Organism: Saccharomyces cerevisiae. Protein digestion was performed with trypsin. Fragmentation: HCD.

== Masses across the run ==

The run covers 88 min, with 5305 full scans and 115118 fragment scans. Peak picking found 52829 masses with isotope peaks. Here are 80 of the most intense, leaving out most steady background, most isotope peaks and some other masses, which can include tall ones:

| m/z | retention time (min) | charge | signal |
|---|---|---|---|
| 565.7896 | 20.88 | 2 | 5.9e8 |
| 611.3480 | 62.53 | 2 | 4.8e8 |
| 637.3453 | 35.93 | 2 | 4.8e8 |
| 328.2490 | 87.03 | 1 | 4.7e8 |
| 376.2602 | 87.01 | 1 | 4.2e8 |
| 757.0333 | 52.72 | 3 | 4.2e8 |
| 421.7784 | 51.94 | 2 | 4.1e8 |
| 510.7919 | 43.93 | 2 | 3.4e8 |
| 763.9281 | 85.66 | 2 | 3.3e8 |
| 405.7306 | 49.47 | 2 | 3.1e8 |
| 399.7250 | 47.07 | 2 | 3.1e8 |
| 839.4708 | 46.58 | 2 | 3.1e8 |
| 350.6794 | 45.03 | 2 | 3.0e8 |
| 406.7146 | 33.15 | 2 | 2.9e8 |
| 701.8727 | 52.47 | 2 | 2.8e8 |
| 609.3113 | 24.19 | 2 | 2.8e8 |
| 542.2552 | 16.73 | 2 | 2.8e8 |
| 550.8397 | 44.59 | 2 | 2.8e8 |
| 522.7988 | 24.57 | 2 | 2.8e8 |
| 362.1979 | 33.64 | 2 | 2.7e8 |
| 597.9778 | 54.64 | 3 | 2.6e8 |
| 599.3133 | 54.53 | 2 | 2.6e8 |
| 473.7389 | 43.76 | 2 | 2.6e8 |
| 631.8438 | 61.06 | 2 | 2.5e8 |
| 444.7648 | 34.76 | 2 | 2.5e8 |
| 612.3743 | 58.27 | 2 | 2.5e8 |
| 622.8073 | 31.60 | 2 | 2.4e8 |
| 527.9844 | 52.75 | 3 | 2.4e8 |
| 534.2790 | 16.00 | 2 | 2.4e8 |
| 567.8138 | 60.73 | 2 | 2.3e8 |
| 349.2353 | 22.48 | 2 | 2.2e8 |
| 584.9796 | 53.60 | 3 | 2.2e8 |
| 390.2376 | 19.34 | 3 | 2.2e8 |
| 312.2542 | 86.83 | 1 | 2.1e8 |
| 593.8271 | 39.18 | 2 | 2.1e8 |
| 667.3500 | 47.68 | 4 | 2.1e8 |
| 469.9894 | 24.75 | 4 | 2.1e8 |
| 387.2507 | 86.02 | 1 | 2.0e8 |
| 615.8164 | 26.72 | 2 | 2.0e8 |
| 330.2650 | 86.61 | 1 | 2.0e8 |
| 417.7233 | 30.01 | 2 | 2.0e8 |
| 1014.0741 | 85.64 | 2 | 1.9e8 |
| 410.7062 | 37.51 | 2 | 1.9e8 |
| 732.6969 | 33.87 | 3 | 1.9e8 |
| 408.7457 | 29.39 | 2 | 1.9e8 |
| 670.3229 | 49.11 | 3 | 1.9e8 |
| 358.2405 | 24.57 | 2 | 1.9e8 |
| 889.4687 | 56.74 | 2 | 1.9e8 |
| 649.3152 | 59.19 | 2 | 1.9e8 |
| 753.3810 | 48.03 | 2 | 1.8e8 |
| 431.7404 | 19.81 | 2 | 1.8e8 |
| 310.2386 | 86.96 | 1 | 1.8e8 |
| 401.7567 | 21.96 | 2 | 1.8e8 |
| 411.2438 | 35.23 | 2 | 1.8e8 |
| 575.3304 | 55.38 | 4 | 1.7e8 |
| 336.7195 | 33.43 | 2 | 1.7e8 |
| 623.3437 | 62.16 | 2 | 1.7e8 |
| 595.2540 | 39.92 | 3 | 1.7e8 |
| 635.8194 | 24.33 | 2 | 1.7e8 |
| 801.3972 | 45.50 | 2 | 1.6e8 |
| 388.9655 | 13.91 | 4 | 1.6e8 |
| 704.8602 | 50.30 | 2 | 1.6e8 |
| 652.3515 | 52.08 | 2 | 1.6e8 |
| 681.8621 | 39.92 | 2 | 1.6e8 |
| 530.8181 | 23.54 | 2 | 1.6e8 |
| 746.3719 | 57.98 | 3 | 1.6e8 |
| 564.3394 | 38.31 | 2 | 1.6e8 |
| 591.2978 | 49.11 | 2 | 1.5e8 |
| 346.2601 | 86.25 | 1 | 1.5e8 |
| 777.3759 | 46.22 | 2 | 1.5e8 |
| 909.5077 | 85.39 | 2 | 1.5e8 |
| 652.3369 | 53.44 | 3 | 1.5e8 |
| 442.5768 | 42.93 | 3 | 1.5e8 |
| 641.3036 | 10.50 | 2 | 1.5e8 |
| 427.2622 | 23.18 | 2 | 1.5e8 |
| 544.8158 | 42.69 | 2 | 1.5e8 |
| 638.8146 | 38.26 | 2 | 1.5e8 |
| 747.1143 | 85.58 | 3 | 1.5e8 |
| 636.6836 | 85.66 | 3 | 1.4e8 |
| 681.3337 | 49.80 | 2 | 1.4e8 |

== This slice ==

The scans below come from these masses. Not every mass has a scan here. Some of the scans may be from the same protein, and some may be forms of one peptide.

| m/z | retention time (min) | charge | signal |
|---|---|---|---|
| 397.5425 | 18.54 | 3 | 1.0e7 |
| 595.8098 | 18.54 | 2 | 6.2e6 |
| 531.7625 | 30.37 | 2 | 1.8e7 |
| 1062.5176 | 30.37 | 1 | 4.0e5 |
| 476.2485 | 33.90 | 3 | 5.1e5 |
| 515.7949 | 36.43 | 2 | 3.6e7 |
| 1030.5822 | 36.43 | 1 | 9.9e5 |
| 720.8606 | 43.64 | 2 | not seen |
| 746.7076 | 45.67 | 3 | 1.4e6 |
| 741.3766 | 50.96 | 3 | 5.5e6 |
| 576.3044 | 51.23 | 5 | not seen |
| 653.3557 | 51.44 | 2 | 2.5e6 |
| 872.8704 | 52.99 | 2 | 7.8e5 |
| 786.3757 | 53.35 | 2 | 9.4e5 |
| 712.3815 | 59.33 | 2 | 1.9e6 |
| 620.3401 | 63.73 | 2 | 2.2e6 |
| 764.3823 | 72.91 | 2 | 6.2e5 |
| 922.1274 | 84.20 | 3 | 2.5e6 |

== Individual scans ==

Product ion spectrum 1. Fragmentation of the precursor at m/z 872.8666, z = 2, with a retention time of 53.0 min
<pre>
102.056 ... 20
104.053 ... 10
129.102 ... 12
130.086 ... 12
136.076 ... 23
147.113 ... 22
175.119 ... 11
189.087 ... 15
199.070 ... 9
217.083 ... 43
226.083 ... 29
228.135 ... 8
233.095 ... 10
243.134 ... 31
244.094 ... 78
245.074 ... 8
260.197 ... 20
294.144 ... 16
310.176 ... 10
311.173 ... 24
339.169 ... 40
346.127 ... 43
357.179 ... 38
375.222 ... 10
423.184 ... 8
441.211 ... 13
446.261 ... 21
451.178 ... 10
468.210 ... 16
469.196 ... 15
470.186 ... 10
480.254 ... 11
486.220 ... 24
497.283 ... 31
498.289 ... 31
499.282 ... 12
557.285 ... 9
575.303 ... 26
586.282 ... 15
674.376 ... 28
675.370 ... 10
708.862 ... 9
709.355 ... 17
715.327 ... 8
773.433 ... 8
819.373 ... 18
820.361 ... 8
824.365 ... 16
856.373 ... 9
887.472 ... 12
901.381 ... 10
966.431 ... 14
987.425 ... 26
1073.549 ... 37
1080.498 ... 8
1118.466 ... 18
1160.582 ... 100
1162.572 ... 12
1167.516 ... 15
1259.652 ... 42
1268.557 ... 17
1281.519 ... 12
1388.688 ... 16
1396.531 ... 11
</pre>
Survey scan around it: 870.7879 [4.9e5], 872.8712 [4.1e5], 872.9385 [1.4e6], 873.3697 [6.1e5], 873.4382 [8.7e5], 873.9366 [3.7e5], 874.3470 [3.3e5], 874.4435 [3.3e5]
Peak assignments: 147.11 -> y1, 310.18 -> y2, 441.21 -> y3, 819.37 -> y6, 966.43 -> y7, 1080.50 -> y8, 1167.52 -> y9, 1268.56 -> y10, 217.08 -> b2, 346.13 -> b3, 129.10 -> y1-18, 130.09 -> y1-17, 199.07 -> b2-18, 189.09 -> a2, 102.06 -> E immonium, 104.05 -> M immonium, 136.08 -> Y immonium
Top hit: TDEMTSNFTNYMYK, 99%
Probably co-isolated: ENLEVSGENVVEADLK, charge 2, m/z 872.94; its peaks: 244.09 -> b2, 260.20 -> y2, 357.18 -> b3, 375.22 -> y3, 446.26 -> y4, 486.22 -> b4, 575.30 -> y5, 674.38 -> y6, 1073.55 -> y10, 1160.58 -> y11, 1259.65 -> y12, 1388.69 -> y13

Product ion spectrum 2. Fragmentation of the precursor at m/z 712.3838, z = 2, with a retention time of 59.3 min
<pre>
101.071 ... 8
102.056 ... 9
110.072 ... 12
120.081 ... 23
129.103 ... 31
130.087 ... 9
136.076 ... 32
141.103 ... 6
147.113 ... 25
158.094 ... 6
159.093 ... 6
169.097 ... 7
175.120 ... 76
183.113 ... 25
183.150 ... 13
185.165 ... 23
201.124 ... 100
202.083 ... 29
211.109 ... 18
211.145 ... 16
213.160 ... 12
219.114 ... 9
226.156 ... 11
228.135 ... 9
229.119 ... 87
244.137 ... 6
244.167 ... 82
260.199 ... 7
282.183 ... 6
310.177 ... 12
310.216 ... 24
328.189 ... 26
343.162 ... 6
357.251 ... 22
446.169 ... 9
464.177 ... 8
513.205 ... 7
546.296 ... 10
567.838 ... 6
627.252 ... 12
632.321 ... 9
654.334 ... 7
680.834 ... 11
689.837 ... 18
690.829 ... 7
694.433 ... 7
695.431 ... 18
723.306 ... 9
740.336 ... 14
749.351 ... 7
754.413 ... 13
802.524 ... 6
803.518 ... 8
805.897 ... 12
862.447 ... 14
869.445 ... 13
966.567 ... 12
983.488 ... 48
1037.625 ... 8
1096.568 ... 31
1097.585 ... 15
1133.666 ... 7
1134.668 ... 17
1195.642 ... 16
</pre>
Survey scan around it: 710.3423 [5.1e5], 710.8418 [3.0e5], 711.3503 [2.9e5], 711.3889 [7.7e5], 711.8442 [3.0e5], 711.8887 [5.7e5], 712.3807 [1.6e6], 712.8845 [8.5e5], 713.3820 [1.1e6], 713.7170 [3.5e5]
Peak assignments: 147.11 -> y1, 244.17 -> y2, 357.25 -> y3, 754.41 -> y6, 869.45 -> y7, 983.49 -> y8, 1096.57 -> y9, 1195.64 -> y10, 229.12 -> b2, 328.19 -> b3, 129.10 -> y1-18, 130.09 -> y1-17, 226.16 -> y2-18, 211.11 -> b2-18, 310.18 -> b3-18, 102.06 -> a1, 201.12 -> a2, 183.15 -> internal-LP-28, 185.17 -> internal-VL-28, 211.15 -> internal-LP, 213.16 -> internal-VL, 228.14 -> internal-LN, 343.16 -> internal-LND, 464.18 -> internal-NDSF, 120.08 -> F immonium, 136.08 -> Y immonium
Top hit: EVVLNDSFYLPK, 90%

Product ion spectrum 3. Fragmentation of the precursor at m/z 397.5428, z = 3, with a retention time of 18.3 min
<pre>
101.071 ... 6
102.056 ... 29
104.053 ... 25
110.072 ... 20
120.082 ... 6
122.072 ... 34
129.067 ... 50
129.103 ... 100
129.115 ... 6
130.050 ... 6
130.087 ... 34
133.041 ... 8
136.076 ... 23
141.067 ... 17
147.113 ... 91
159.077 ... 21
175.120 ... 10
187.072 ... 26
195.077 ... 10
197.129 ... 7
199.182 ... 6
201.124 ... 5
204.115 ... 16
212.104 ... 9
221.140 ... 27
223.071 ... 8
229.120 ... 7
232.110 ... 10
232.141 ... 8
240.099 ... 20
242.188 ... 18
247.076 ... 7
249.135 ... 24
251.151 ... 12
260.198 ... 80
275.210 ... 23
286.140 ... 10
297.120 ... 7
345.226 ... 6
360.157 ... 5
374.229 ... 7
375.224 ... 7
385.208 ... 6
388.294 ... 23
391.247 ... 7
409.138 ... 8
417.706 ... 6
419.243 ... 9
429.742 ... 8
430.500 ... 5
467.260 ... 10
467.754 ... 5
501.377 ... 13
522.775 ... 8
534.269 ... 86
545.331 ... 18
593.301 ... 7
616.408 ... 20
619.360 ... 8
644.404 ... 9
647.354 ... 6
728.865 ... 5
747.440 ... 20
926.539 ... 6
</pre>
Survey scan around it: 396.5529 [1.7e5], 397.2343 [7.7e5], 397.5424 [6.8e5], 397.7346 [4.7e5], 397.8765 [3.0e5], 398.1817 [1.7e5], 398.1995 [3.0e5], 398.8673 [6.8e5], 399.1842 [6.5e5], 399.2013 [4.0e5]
Peak assignments: 147.11 -> y1, 275.21 -> y2, 388.29 -> y3, 501.38 -> y4, 616.41 -> y5, 747.44 -> y6, 374.23 -> y6(2+), 467.26 -> y8(2+), 129.10 -> y1-18, 130.09 -> y1-17, 429.74 -> y7-18(2+), 522.78 -> y9-17(2+), 240.10 -> b2-18, 297.12 -> b3-18, 102.06 -> a1, 101.07 -> Q immonium, 104.05 -> M immonium
Top hit: EQGEMDIIKK, 99%

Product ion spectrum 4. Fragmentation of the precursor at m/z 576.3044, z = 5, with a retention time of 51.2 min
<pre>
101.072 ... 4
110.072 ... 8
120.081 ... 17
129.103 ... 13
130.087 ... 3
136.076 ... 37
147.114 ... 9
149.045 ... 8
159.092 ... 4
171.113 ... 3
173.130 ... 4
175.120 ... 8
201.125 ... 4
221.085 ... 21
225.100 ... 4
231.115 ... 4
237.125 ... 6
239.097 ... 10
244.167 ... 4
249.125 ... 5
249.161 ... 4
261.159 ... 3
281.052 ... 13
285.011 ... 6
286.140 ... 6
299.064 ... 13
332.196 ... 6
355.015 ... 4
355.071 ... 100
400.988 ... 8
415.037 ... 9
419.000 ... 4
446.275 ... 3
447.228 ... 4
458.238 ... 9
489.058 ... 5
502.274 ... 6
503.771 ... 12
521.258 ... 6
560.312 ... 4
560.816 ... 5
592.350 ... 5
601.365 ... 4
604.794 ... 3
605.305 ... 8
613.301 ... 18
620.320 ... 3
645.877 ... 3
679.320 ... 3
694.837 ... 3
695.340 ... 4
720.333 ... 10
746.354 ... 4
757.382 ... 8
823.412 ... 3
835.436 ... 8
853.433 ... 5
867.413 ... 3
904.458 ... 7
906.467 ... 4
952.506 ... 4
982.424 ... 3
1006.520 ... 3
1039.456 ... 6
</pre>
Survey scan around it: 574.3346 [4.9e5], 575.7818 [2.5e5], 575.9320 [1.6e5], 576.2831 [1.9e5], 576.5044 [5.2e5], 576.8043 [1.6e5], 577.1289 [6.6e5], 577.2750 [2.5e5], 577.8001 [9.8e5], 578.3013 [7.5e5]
Peak assignments: 175.12 -> y1, 620.32 -> y5, 757.38 -> y6, 904.46 -> y7, 521.26 -> y8(2+), 613.30 -> y10(2+), 694.84 -> y11(2+), 823.41 -> y14(2+), 225.10 -> b2, 447.23 -> b8(2+), 1006.52 -> b9, 503.77 -> b9(2+), 560.31 -> b10(2+), 604.79 -> y10-17(2+), 101.07 -> Q immonium, 110.07 -> H immonium, 120.08 -> F immonium, 136.08 -> Y immonium, 560.82 -> b10(2+) 13C, 695.34 -> y11(2+) 13C
Top hit: SHSKPQIDIILGVTYPSHFHSINMR, 99%
Probably co-isolated: LGDFDFPADR, charge 2, m/z 576.77; its peaks: 171.11 -> b2, 286.14 -> b3, 458.24 -> y4, 605.31 -> y5, 720.33 -> y6, 1039.46 -> y9

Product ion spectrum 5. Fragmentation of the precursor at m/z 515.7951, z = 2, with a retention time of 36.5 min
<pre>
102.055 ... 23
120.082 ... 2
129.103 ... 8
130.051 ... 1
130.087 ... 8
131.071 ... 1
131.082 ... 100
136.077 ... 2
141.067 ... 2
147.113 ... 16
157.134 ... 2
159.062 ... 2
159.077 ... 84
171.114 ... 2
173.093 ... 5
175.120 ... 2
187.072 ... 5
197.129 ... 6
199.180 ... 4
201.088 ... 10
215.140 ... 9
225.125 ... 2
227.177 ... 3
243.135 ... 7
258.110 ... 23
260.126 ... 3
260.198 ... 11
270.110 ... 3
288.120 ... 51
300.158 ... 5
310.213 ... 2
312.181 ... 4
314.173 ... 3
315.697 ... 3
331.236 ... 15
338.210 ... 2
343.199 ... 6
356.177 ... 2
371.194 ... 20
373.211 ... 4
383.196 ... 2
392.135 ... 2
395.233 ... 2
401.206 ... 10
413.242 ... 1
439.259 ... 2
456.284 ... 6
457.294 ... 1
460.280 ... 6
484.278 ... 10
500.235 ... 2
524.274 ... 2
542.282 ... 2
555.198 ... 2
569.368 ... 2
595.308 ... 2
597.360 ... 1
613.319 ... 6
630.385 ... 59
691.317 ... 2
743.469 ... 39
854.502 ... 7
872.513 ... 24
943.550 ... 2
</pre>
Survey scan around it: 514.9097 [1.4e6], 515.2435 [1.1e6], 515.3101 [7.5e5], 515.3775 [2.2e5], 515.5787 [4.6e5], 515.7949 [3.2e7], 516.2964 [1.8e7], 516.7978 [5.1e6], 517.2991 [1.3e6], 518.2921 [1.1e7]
Peak assignments: 147.11 -> y1, 260.20 -> y2, 331.24 -> y3, 460.28 -> y4, 630.39 -> y6, 315.70 -> y6(2+), 743.47 -> y7, 872.51 -> y8, 943.55 -> y9, 159.08 -> b2, 288.12 -> b3, 401.21 -> b4, 129.10 -> y1-18, 130.09 -> y1-17, 854.50 -> y8-18, 141.07 -> b2-18, 270.11 -> b3-18, 383.20 -> b4-18, 131.08 -> a2, 260.13 -> a3, 373.21 -> a4, 171.11 -> internal-IG, 173.09 -> internal-AE-28, 187.07 -> internal-GE, 199.18 -> internal-LI-28, 201.09 -> internal-AE, 215.14 -> internal-EL-28, 225.13 -> internal-EL-18, 227.18 -> internal-LI, 243.14 -> internal-EL, 258.11 -> internal-GEA, 300.16 -> internal-IGE, 314.17 -> internal-AEL, 371.19 -> internal-IGEA, 413.24 -> internal-ELIG, 102.06 -> E immonium
Top hit: SAELIGEAIK, 99%

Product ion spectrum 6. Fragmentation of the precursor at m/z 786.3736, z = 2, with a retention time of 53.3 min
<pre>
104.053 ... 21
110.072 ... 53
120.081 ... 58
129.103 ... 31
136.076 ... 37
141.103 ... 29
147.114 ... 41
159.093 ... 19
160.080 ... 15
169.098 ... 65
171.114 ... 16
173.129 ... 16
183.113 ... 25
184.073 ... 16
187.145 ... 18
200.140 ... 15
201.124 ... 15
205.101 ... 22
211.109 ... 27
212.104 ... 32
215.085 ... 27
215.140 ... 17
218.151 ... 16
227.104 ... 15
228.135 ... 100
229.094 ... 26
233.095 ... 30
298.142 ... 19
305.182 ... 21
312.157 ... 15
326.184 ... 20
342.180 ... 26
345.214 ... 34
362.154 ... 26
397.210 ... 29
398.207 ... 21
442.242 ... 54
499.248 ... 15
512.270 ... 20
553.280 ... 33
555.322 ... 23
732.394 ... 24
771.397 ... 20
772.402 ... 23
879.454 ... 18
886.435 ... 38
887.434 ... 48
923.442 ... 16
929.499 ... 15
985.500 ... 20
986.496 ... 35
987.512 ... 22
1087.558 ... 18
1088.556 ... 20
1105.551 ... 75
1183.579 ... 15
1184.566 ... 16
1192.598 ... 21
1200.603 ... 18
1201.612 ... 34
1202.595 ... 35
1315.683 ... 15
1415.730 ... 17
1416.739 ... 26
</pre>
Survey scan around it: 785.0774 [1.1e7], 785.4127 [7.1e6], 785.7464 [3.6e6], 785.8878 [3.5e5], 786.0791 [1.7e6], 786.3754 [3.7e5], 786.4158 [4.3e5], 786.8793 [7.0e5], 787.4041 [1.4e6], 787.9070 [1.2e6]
Peak assignments: 147.11 -> y1, 218.15 -> y2, 732.39 -> y7, 879.45 -> y8, 1105.55 -> y10, 553.28 -> y10(2+), 1192.60 -> y11, 233.10 -> b2, 129.10 -> y1-18, 200.14 -> y2-18, 201.12 -> y2-17, 1087.56 -> y10-18, 215.09 -> b2-18, 362.15 -> b3-18, 205.10 -> a2, 104.05 -> M immonium, 120.08 -> F immonium, 1088.56 -> y10-18 13C
Top hit: MTFSPEFTNAVEAK, 99%

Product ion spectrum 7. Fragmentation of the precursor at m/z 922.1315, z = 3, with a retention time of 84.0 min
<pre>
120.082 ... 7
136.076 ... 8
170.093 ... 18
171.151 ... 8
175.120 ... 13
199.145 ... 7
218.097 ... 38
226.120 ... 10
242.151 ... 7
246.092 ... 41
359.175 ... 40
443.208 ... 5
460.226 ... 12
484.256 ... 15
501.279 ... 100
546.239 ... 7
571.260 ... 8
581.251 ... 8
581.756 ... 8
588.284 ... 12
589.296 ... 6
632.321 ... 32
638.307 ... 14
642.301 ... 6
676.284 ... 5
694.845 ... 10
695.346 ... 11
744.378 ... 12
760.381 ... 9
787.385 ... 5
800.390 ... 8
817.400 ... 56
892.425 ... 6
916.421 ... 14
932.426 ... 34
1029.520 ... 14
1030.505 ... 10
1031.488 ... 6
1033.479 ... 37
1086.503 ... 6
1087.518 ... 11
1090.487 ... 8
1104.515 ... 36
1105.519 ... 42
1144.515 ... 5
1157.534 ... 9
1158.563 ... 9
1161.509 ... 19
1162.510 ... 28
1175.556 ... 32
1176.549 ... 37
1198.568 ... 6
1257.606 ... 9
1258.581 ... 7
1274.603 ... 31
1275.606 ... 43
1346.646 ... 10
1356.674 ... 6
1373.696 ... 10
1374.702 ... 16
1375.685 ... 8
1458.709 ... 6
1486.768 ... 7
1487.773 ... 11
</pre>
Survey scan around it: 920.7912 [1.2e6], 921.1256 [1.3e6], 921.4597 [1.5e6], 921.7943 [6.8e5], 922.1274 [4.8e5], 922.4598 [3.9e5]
Peak assignments: -
Top hit: unknown

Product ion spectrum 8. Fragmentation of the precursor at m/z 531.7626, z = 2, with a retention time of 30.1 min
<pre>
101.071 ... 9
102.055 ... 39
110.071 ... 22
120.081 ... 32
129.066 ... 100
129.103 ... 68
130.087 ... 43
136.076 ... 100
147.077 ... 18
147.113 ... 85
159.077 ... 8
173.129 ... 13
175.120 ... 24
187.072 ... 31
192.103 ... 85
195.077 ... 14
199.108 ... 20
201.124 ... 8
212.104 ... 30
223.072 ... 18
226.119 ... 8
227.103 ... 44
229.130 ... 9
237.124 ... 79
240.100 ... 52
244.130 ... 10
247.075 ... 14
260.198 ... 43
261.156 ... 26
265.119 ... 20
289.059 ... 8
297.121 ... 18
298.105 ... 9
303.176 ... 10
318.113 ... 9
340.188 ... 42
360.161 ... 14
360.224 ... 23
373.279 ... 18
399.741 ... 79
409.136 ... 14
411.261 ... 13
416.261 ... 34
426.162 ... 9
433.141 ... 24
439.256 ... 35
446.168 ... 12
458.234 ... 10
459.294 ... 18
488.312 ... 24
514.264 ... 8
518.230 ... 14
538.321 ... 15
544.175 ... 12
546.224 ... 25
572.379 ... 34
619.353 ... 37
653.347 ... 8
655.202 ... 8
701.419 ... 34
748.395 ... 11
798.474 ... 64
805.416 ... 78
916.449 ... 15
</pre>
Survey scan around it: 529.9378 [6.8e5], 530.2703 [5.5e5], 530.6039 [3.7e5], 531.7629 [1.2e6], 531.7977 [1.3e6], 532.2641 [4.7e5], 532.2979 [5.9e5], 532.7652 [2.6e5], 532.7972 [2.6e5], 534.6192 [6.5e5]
Relative to scan 3, the neutral mass is about 128.10 Da lighter. The peaks in common include scan 3's y1. Moved by the same mass: that scan's y3 to 260.20 (y2 here), y4 to 373.28 (y3 here), y5 to 488.31 (y4 here), y6 to 619.35 (y5 here).
Peak assignments: 147.11 -> y1, 260.20 -> y2, 373.28 -> y3, 488.31 -> y4, 619.35 -> y5, 748.40 -> y6, 805.42 -> y7, 129.10 -> y1-18, 130.09 -> y1-17, 916.45 -> y8-17, 458.23 -> y8-18(2+), 240.10 -> b2-18, 297.12 -> b3-18, 298.11 -> b3-17, 426.16 -> b4-18, 102.06 -> a1, 318.11 -> internal-GEM, 360.16 -> internal-MDI, 433.14 -> internal-GEMD, 101.07 -> Q immonium
Top hit: EQGEMDIIK, 99%

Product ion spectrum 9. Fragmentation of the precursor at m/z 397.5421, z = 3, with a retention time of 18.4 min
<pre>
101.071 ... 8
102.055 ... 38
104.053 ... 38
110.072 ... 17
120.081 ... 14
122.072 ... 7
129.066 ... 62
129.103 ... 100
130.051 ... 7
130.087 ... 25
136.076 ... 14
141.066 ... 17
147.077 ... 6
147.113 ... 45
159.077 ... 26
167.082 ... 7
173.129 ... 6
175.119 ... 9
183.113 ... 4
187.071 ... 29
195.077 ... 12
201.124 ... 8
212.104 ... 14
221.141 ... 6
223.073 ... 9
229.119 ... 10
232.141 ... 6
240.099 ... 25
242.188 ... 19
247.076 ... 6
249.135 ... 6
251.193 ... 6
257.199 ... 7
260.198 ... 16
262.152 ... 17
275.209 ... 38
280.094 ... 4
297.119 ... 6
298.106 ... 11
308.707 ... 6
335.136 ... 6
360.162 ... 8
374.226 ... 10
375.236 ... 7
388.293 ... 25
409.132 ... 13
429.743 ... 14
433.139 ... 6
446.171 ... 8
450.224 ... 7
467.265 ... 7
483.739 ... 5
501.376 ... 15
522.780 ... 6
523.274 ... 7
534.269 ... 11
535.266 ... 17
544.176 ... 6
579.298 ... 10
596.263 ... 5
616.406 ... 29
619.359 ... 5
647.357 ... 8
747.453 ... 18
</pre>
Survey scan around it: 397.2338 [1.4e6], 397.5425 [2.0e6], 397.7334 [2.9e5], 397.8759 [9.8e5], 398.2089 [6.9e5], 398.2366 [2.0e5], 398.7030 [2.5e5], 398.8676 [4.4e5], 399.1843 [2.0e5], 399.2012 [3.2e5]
The same precursor as scan 3 and at about the same time. Recurring here: that scan's y1, y2, y3, y4, y5, y6, y6(2+) and y8(2+).
Peak assignments: 147.11 -> y1, 275.21 -> y2, 388.29 -> y3, 501.38 -> y4, 251.19 -> y4(2+), 616.41 -> y5, 308.71 -> y5(2+), 747.45 -> y6, 374.23 -> y6(2+), 467.27 -> y8(2+), 129.10 -> y1-18, 130.09 -> y1-17, 257.20 -> y2-18, 429.74 -> y7-18(2+), 522.78 -> y9-17(2+), 240.10 -> b2-18, 297.12 -> b3-18, 298.11 -> b3-17, 102.06 -> a1, 360.16 -> internal-MDI, 433.14 -> internal-GEMD, 446.17 -> internal-QGEM, 101.07 -> Q immonium, 104.05 -> M immonium
Top hit: EQGEMDIIKK, 99%

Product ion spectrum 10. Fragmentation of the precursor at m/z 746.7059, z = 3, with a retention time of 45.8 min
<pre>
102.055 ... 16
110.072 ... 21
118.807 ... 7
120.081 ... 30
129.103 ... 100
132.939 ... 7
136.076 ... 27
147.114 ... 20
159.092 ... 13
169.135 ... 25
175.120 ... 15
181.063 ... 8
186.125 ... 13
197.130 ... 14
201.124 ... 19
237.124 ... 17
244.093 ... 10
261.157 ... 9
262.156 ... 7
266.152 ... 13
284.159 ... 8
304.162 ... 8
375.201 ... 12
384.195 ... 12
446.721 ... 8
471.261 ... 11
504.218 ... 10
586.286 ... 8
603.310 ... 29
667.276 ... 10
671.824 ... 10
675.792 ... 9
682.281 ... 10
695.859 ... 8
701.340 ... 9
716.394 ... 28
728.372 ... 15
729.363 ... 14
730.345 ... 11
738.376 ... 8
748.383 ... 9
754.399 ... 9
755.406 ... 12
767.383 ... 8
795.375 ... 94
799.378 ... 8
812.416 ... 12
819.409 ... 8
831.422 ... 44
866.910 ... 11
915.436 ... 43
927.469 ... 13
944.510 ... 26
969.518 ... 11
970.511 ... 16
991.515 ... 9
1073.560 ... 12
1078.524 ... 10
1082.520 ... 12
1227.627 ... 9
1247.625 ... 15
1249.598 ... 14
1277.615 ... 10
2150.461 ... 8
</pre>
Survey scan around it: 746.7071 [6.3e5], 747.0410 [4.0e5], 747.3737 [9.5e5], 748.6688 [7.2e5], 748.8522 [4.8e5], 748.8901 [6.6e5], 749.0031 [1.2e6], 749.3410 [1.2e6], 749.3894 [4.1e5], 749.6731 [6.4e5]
Peak assignments: 147.11 -> y1, 603.31 -> y5, 716.39 -> y6, 831.42 -> y7, 944.51 -> y8, 1073.56 -> y9, 1247.63 -> y11, 682.28 -> b5, 795.38 -> b6, 446.72 -> b7(2+), 991.52 -> b8, 1078.52 -> b9, 129.10 -> y1-18, 471.26 -> y4-17, 586.29 -> y5-17, 927.47 -> y8-17, 866.91 -> b15-18(2+), 767.38 -> a6, 504.22 -> internal-M[Oxidation]DQL, 102.06 -> E immonium, 136.08 -> Y immonium
Top hit: KYM[Oxidation]DQLPVSSELDIDQNVK, 99%

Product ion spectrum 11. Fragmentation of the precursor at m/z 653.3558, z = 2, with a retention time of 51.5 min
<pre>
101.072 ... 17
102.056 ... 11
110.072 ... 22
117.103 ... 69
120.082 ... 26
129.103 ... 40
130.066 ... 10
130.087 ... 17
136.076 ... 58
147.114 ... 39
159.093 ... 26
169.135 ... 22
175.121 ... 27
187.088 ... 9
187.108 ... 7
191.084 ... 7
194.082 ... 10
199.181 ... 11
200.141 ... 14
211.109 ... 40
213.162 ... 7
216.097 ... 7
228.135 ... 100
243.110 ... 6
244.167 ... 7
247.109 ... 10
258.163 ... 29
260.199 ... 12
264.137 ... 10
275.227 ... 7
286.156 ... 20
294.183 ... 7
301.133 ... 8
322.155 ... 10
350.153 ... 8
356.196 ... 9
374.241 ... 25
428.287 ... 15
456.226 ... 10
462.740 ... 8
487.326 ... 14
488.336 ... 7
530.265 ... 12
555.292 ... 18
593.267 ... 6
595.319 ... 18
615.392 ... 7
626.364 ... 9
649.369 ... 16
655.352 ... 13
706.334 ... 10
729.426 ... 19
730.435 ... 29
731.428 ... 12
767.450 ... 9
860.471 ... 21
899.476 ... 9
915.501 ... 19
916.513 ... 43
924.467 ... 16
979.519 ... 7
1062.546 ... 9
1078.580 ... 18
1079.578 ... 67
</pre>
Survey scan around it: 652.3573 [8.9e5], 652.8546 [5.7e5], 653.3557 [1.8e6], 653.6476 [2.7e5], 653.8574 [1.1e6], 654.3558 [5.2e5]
Peak assignments: 147.11 -> y1, 260.20 -> y2, 374.24 -> y3, 487.33 -> y4, 615.39 -> y5, 729.43 -> y6, 915.50 -> y7, 1078.58 -> y8, 228.14 -> b2, 129.10 -> y1-18, 130.09 -> y1-17, 211.11 -> b2-17, 200.14 -> a2, 356.20 -> internal-NQL, 101.07 -> Q immonium, 136.08 -> Y immonium, 159.09 -> W immonium
Top hit: VQYWNQLNLK, 99%

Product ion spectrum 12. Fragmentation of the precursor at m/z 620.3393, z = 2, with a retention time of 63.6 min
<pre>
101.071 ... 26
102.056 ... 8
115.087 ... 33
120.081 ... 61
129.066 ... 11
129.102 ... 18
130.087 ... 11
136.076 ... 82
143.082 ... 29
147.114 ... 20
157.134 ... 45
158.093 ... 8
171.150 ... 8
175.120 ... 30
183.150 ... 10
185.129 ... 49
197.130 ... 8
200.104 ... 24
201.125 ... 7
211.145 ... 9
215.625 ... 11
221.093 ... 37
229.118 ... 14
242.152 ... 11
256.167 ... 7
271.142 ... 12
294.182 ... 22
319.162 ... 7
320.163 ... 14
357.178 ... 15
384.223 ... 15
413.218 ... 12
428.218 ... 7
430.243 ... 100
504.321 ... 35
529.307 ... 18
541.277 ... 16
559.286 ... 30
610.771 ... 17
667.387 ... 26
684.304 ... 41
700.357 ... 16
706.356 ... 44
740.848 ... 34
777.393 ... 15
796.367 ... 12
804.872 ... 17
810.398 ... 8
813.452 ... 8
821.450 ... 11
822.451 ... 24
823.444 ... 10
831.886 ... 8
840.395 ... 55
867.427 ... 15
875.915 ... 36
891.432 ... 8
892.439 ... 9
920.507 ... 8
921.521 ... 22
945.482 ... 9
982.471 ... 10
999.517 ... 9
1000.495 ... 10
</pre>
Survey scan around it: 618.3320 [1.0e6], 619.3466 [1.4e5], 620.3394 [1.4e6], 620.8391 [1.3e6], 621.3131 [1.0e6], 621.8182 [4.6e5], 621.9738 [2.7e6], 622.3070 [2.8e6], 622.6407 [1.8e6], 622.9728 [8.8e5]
Peak assignments: 147.11 -> y1, 821.45 -> y7, 221.09 -> b2, 320.16 -> b3, 129.10 -> y1-18, 130.09 -> y1-17, 102.06 -> E immonium, 136.08 -> Y immonium
Top hit: YGVVSMETLLK, 90%

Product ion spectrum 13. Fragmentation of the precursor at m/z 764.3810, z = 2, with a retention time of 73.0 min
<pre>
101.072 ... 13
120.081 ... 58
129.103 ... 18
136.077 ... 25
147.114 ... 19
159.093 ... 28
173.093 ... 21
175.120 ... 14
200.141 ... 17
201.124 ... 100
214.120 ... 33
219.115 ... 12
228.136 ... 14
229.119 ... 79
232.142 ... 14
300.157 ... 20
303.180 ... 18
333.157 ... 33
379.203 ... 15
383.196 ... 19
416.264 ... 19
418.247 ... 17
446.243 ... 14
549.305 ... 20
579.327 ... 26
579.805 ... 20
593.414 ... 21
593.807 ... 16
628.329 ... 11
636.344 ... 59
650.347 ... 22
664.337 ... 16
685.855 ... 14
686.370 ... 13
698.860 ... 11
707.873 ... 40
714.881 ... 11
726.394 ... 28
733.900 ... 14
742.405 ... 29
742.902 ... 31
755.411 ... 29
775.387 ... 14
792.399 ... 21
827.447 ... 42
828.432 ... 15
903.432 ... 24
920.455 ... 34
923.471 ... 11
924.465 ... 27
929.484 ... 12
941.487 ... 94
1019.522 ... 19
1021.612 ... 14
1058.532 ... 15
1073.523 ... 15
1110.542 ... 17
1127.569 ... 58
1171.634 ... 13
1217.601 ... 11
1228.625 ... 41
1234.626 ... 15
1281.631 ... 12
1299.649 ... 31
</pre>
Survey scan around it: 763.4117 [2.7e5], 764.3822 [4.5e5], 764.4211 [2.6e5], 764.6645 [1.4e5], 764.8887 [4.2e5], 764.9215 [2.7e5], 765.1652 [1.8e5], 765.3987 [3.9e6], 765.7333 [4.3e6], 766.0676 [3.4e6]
Peak assignments: 175.12 -> y1, 232.14 -> y2, 303.18 -> y3, 416.26 -> y4, 579.33 -> y5, 726.39 -> y6, 827.45 -> y7, 941.49 -> y8, 1127.57 -> y9, 1228.63 -> y10, 1299.65 -> y11, 229.12 -> b2, 300.16 -> b3, 923.47 -> y8-18, 924.47 -> y8-17, 1110.54 -> y9-17, 383.20 -> b4-18, 201.12 -> a2, 173.09 -> internal-AT, 120.08 -> F immonium, 136.08 -> Y immonium, 159.09 -> W immonium
Top hit: DIATWNTFYLAGR, 90%

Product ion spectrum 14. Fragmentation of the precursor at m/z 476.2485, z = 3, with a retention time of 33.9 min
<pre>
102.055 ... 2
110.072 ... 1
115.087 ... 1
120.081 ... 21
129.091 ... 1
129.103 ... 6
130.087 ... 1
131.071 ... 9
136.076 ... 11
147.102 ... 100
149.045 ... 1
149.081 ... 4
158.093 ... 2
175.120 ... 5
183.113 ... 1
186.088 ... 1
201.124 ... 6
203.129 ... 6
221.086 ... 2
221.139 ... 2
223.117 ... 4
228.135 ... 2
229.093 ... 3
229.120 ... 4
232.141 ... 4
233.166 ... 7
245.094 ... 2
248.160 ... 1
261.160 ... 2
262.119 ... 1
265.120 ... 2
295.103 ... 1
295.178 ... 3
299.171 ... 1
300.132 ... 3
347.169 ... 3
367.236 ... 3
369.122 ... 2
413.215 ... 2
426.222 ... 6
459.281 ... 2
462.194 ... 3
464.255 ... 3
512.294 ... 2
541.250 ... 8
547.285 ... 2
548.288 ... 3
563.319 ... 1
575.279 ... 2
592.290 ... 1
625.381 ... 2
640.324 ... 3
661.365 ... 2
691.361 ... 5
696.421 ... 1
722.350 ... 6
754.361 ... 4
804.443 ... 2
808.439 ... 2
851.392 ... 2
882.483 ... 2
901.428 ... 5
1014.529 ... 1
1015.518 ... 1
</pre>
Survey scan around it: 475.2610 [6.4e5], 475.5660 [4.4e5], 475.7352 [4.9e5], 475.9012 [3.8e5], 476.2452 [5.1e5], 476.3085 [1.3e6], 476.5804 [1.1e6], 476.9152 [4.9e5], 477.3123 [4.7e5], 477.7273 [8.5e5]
Peak assignments: 175.12 -> y1, 426.22 -> y4, 541.25 -> y5, 640.32 -> y6, 754.36 -> y7, 901.43 -> y8, 228.14 -> b2, 413.22 -> b4, 158.09 -> y1-17, 262.12 -> y5-18(2+), 110.07 -> H immonium, 120.08 -> F immonium
Top hit: INNALFNVDGGHR, 99%

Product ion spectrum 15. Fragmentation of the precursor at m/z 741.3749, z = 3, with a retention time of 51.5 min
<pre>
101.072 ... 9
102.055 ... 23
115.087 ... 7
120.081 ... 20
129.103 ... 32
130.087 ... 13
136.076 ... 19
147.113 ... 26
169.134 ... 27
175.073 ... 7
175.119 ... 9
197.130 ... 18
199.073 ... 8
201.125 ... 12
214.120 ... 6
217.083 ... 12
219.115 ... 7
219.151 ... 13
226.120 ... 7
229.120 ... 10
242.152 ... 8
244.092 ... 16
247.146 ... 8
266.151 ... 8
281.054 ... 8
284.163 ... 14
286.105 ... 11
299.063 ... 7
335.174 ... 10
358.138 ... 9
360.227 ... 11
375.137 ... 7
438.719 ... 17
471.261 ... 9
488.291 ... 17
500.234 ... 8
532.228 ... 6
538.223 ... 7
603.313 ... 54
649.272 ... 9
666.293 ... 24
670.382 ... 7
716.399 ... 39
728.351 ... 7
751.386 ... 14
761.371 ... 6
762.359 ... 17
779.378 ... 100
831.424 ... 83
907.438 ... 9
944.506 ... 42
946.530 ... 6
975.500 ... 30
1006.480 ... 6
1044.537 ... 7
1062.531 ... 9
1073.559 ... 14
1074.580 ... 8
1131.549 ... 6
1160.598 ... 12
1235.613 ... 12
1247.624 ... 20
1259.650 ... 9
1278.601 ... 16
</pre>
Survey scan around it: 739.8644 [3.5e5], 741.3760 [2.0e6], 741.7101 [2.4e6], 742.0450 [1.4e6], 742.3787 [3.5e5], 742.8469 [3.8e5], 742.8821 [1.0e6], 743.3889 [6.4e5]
Against scan 10, this peptide measures about 15.99 Da lighter. The peaks in common include scan 10's y1, y5, y6, y7, y8, y9 and y11. Shifted by that mass, divided by the ion's charge: scan 10's b5 to 666.29, b6 to 779.38, b7(2+) to 438.72, b9 to 1062.53.
Peak assignments: 147.11 -> y1, 360.23 -> y3, 488.29 -> y4, 603.31 -> y5, 716.40 -> y6, 831.42 -> y7, 944.51 -> y8, 1073.56 -> y9, 1160.60 -> y10, 1247.62 -> y11, 666.29 -> b5, 779.38 -> b6, 438.72 -> b7(2+), 975.50 -> b8, 1062.53 -> b9, 1278.60 -> b11, 129.10 -> y1-18, 130.09 -> y1-17, 471.26 -> y4-17, 649.27 -> b5-17, 761.37 -> b6-18, 762.36 -> b6-17, 1044.54 -> b9-18, 1131.55 -> b10-18, 751.39 -> a6, 169.13 -> internal-PV-28, 175.07 -> internal-SS, 197.13 -> internal-PV, 199.07 -> internal-SE-18, 201.13 -> internal-LD-28, 214.12 -> internal-NV, 217.08 -> internal-SE, 229.12 -> internal-LD, 242.15 -> internal-QL, 244.09 -> internal-DQ, 266.15 -> internal-PVS-18, 284.16 -> internal-PVS, 358.14 -> internal-DQN, 375.14 -> internal-MDQ, 500.23 -> internal-PVSSE, 101.07 -> Q immonium, 102.06 -> E immonium, 136.08 -> Y immonium
Top hit: KYMDQLPVSSELDIDQNVK, 99%

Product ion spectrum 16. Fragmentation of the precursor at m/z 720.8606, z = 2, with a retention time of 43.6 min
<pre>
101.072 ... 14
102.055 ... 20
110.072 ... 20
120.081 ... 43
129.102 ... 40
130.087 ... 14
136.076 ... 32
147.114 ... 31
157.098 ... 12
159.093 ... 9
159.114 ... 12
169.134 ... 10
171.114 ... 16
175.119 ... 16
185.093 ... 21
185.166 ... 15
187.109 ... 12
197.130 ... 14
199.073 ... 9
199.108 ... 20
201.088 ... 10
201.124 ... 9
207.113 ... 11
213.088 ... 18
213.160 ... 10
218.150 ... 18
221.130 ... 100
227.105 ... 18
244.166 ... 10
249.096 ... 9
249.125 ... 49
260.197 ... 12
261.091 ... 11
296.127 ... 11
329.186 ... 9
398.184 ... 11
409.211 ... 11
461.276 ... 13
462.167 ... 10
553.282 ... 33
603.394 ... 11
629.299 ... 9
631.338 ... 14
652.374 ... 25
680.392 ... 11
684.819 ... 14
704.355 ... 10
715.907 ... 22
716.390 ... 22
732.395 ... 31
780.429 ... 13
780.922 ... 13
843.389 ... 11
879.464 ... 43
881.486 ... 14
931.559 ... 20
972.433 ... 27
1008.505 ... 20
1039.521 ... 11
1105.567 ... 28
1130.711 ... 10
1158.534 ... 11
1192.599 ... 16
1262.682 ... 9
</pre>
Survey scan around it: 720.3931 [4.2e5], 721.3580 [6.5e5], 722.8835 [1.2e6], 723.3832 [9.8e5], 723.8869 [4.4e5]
Compared with scan 6, this peptide measures about 131.03 Da lighter. The peaks in common include that scan's y1, y2, y7, y8, y10, y10(2+) and y11.
Peak assignments: 147.11 -> y1, 218.15 -> y2, 631.34 -> y6, 732.40 -> y7, 879.46 -> y8, 1008.51 -> y9, 1105.57 -> y10, 553.28 -> y10(2+), 1192.60 -> y11, 249.13 -> b2, 129.10 -> y1-18, 130.09 -> y1-17, 201.12 -> y2-17, 329.19 -> y3-18, 221.13 -> a2, 102.06 -> E immonium, 120.08 -> F immonium
Top hit: TFSPEFTNAVEAK, 99%

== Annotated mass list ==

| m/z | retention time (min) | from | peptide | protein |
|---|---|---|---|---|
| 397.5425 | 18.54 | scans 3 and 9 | EQGEMDIIKK | AIM41 |
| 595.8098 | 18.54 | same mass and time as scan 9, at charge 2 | EQGEMDIIKK | AIM41 |
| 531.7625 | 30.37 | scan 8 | EQGEMDIIK | AIM41 |
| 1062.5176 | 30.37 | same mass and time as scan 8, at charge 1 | EQGEMDIIK | AIM41 |
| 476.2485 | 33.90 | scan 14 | INNALFNVDGGHR | PHB2 |
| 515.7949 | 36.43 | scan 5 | SAELIGEAIK | PHB2 |
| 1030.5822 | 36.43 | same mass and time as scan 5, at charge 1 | SAELIGEAIK | PHB2 |
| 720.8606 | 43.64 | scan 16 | TFSPEFTNAVEAK | PHB2 |
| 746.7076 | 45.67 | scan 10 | KYM[Oxidation]DQLPVSSELDIDQNVK | AIM41 |
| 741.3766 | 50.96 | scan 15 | KYMDQLPVSSELDIDQNVK | AIM41 |
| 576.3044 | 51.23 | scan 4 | SHSKPQIDIILGVTYPSHFHSINMR | TAM41 |
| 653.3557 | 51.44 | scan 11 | VQYWNQLNLK | TAM41 |
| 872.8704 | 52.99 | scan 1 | TDEMTSNFTNYMYK | TAM41 |
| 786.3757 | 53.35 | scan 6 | MTFSPEFTNAVEAK | PHB2 |
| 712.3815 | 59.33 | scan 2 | EVVLNDSFYLPK | TAM41 |
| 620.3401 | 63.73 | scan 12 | YGVVSMETLLK | TAM41 |
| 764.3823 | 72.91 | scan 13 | DIATWNTFYLAGR | TAM41 |
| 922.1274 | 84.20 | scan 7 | not assigned | - |

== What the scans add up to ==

- Scans 1, 2, 4, 11, 12 and 13: 6 peptides of Phosphatidate cytidylyltransferase, mitochondrial (TAM41, P53230). These scans cover residues 76-89, 143-167, 209-232, 246-255 and 324-335 of its 385 residues.
- Scans 3, 8, 9, 10 and 15: 3 peptides of Altered inheritance of mitochondria protein 41, mitochondrial (AIM41, Q12032). These scans cover residues 105-132 of its 185 residues.
- Scans 5, 6, 14 and 16: 4 peptides of Prohibitin-2 (PHB2, P50085). These scans cover residues 54-66, 204-217 and 251-260 of its 310 residues.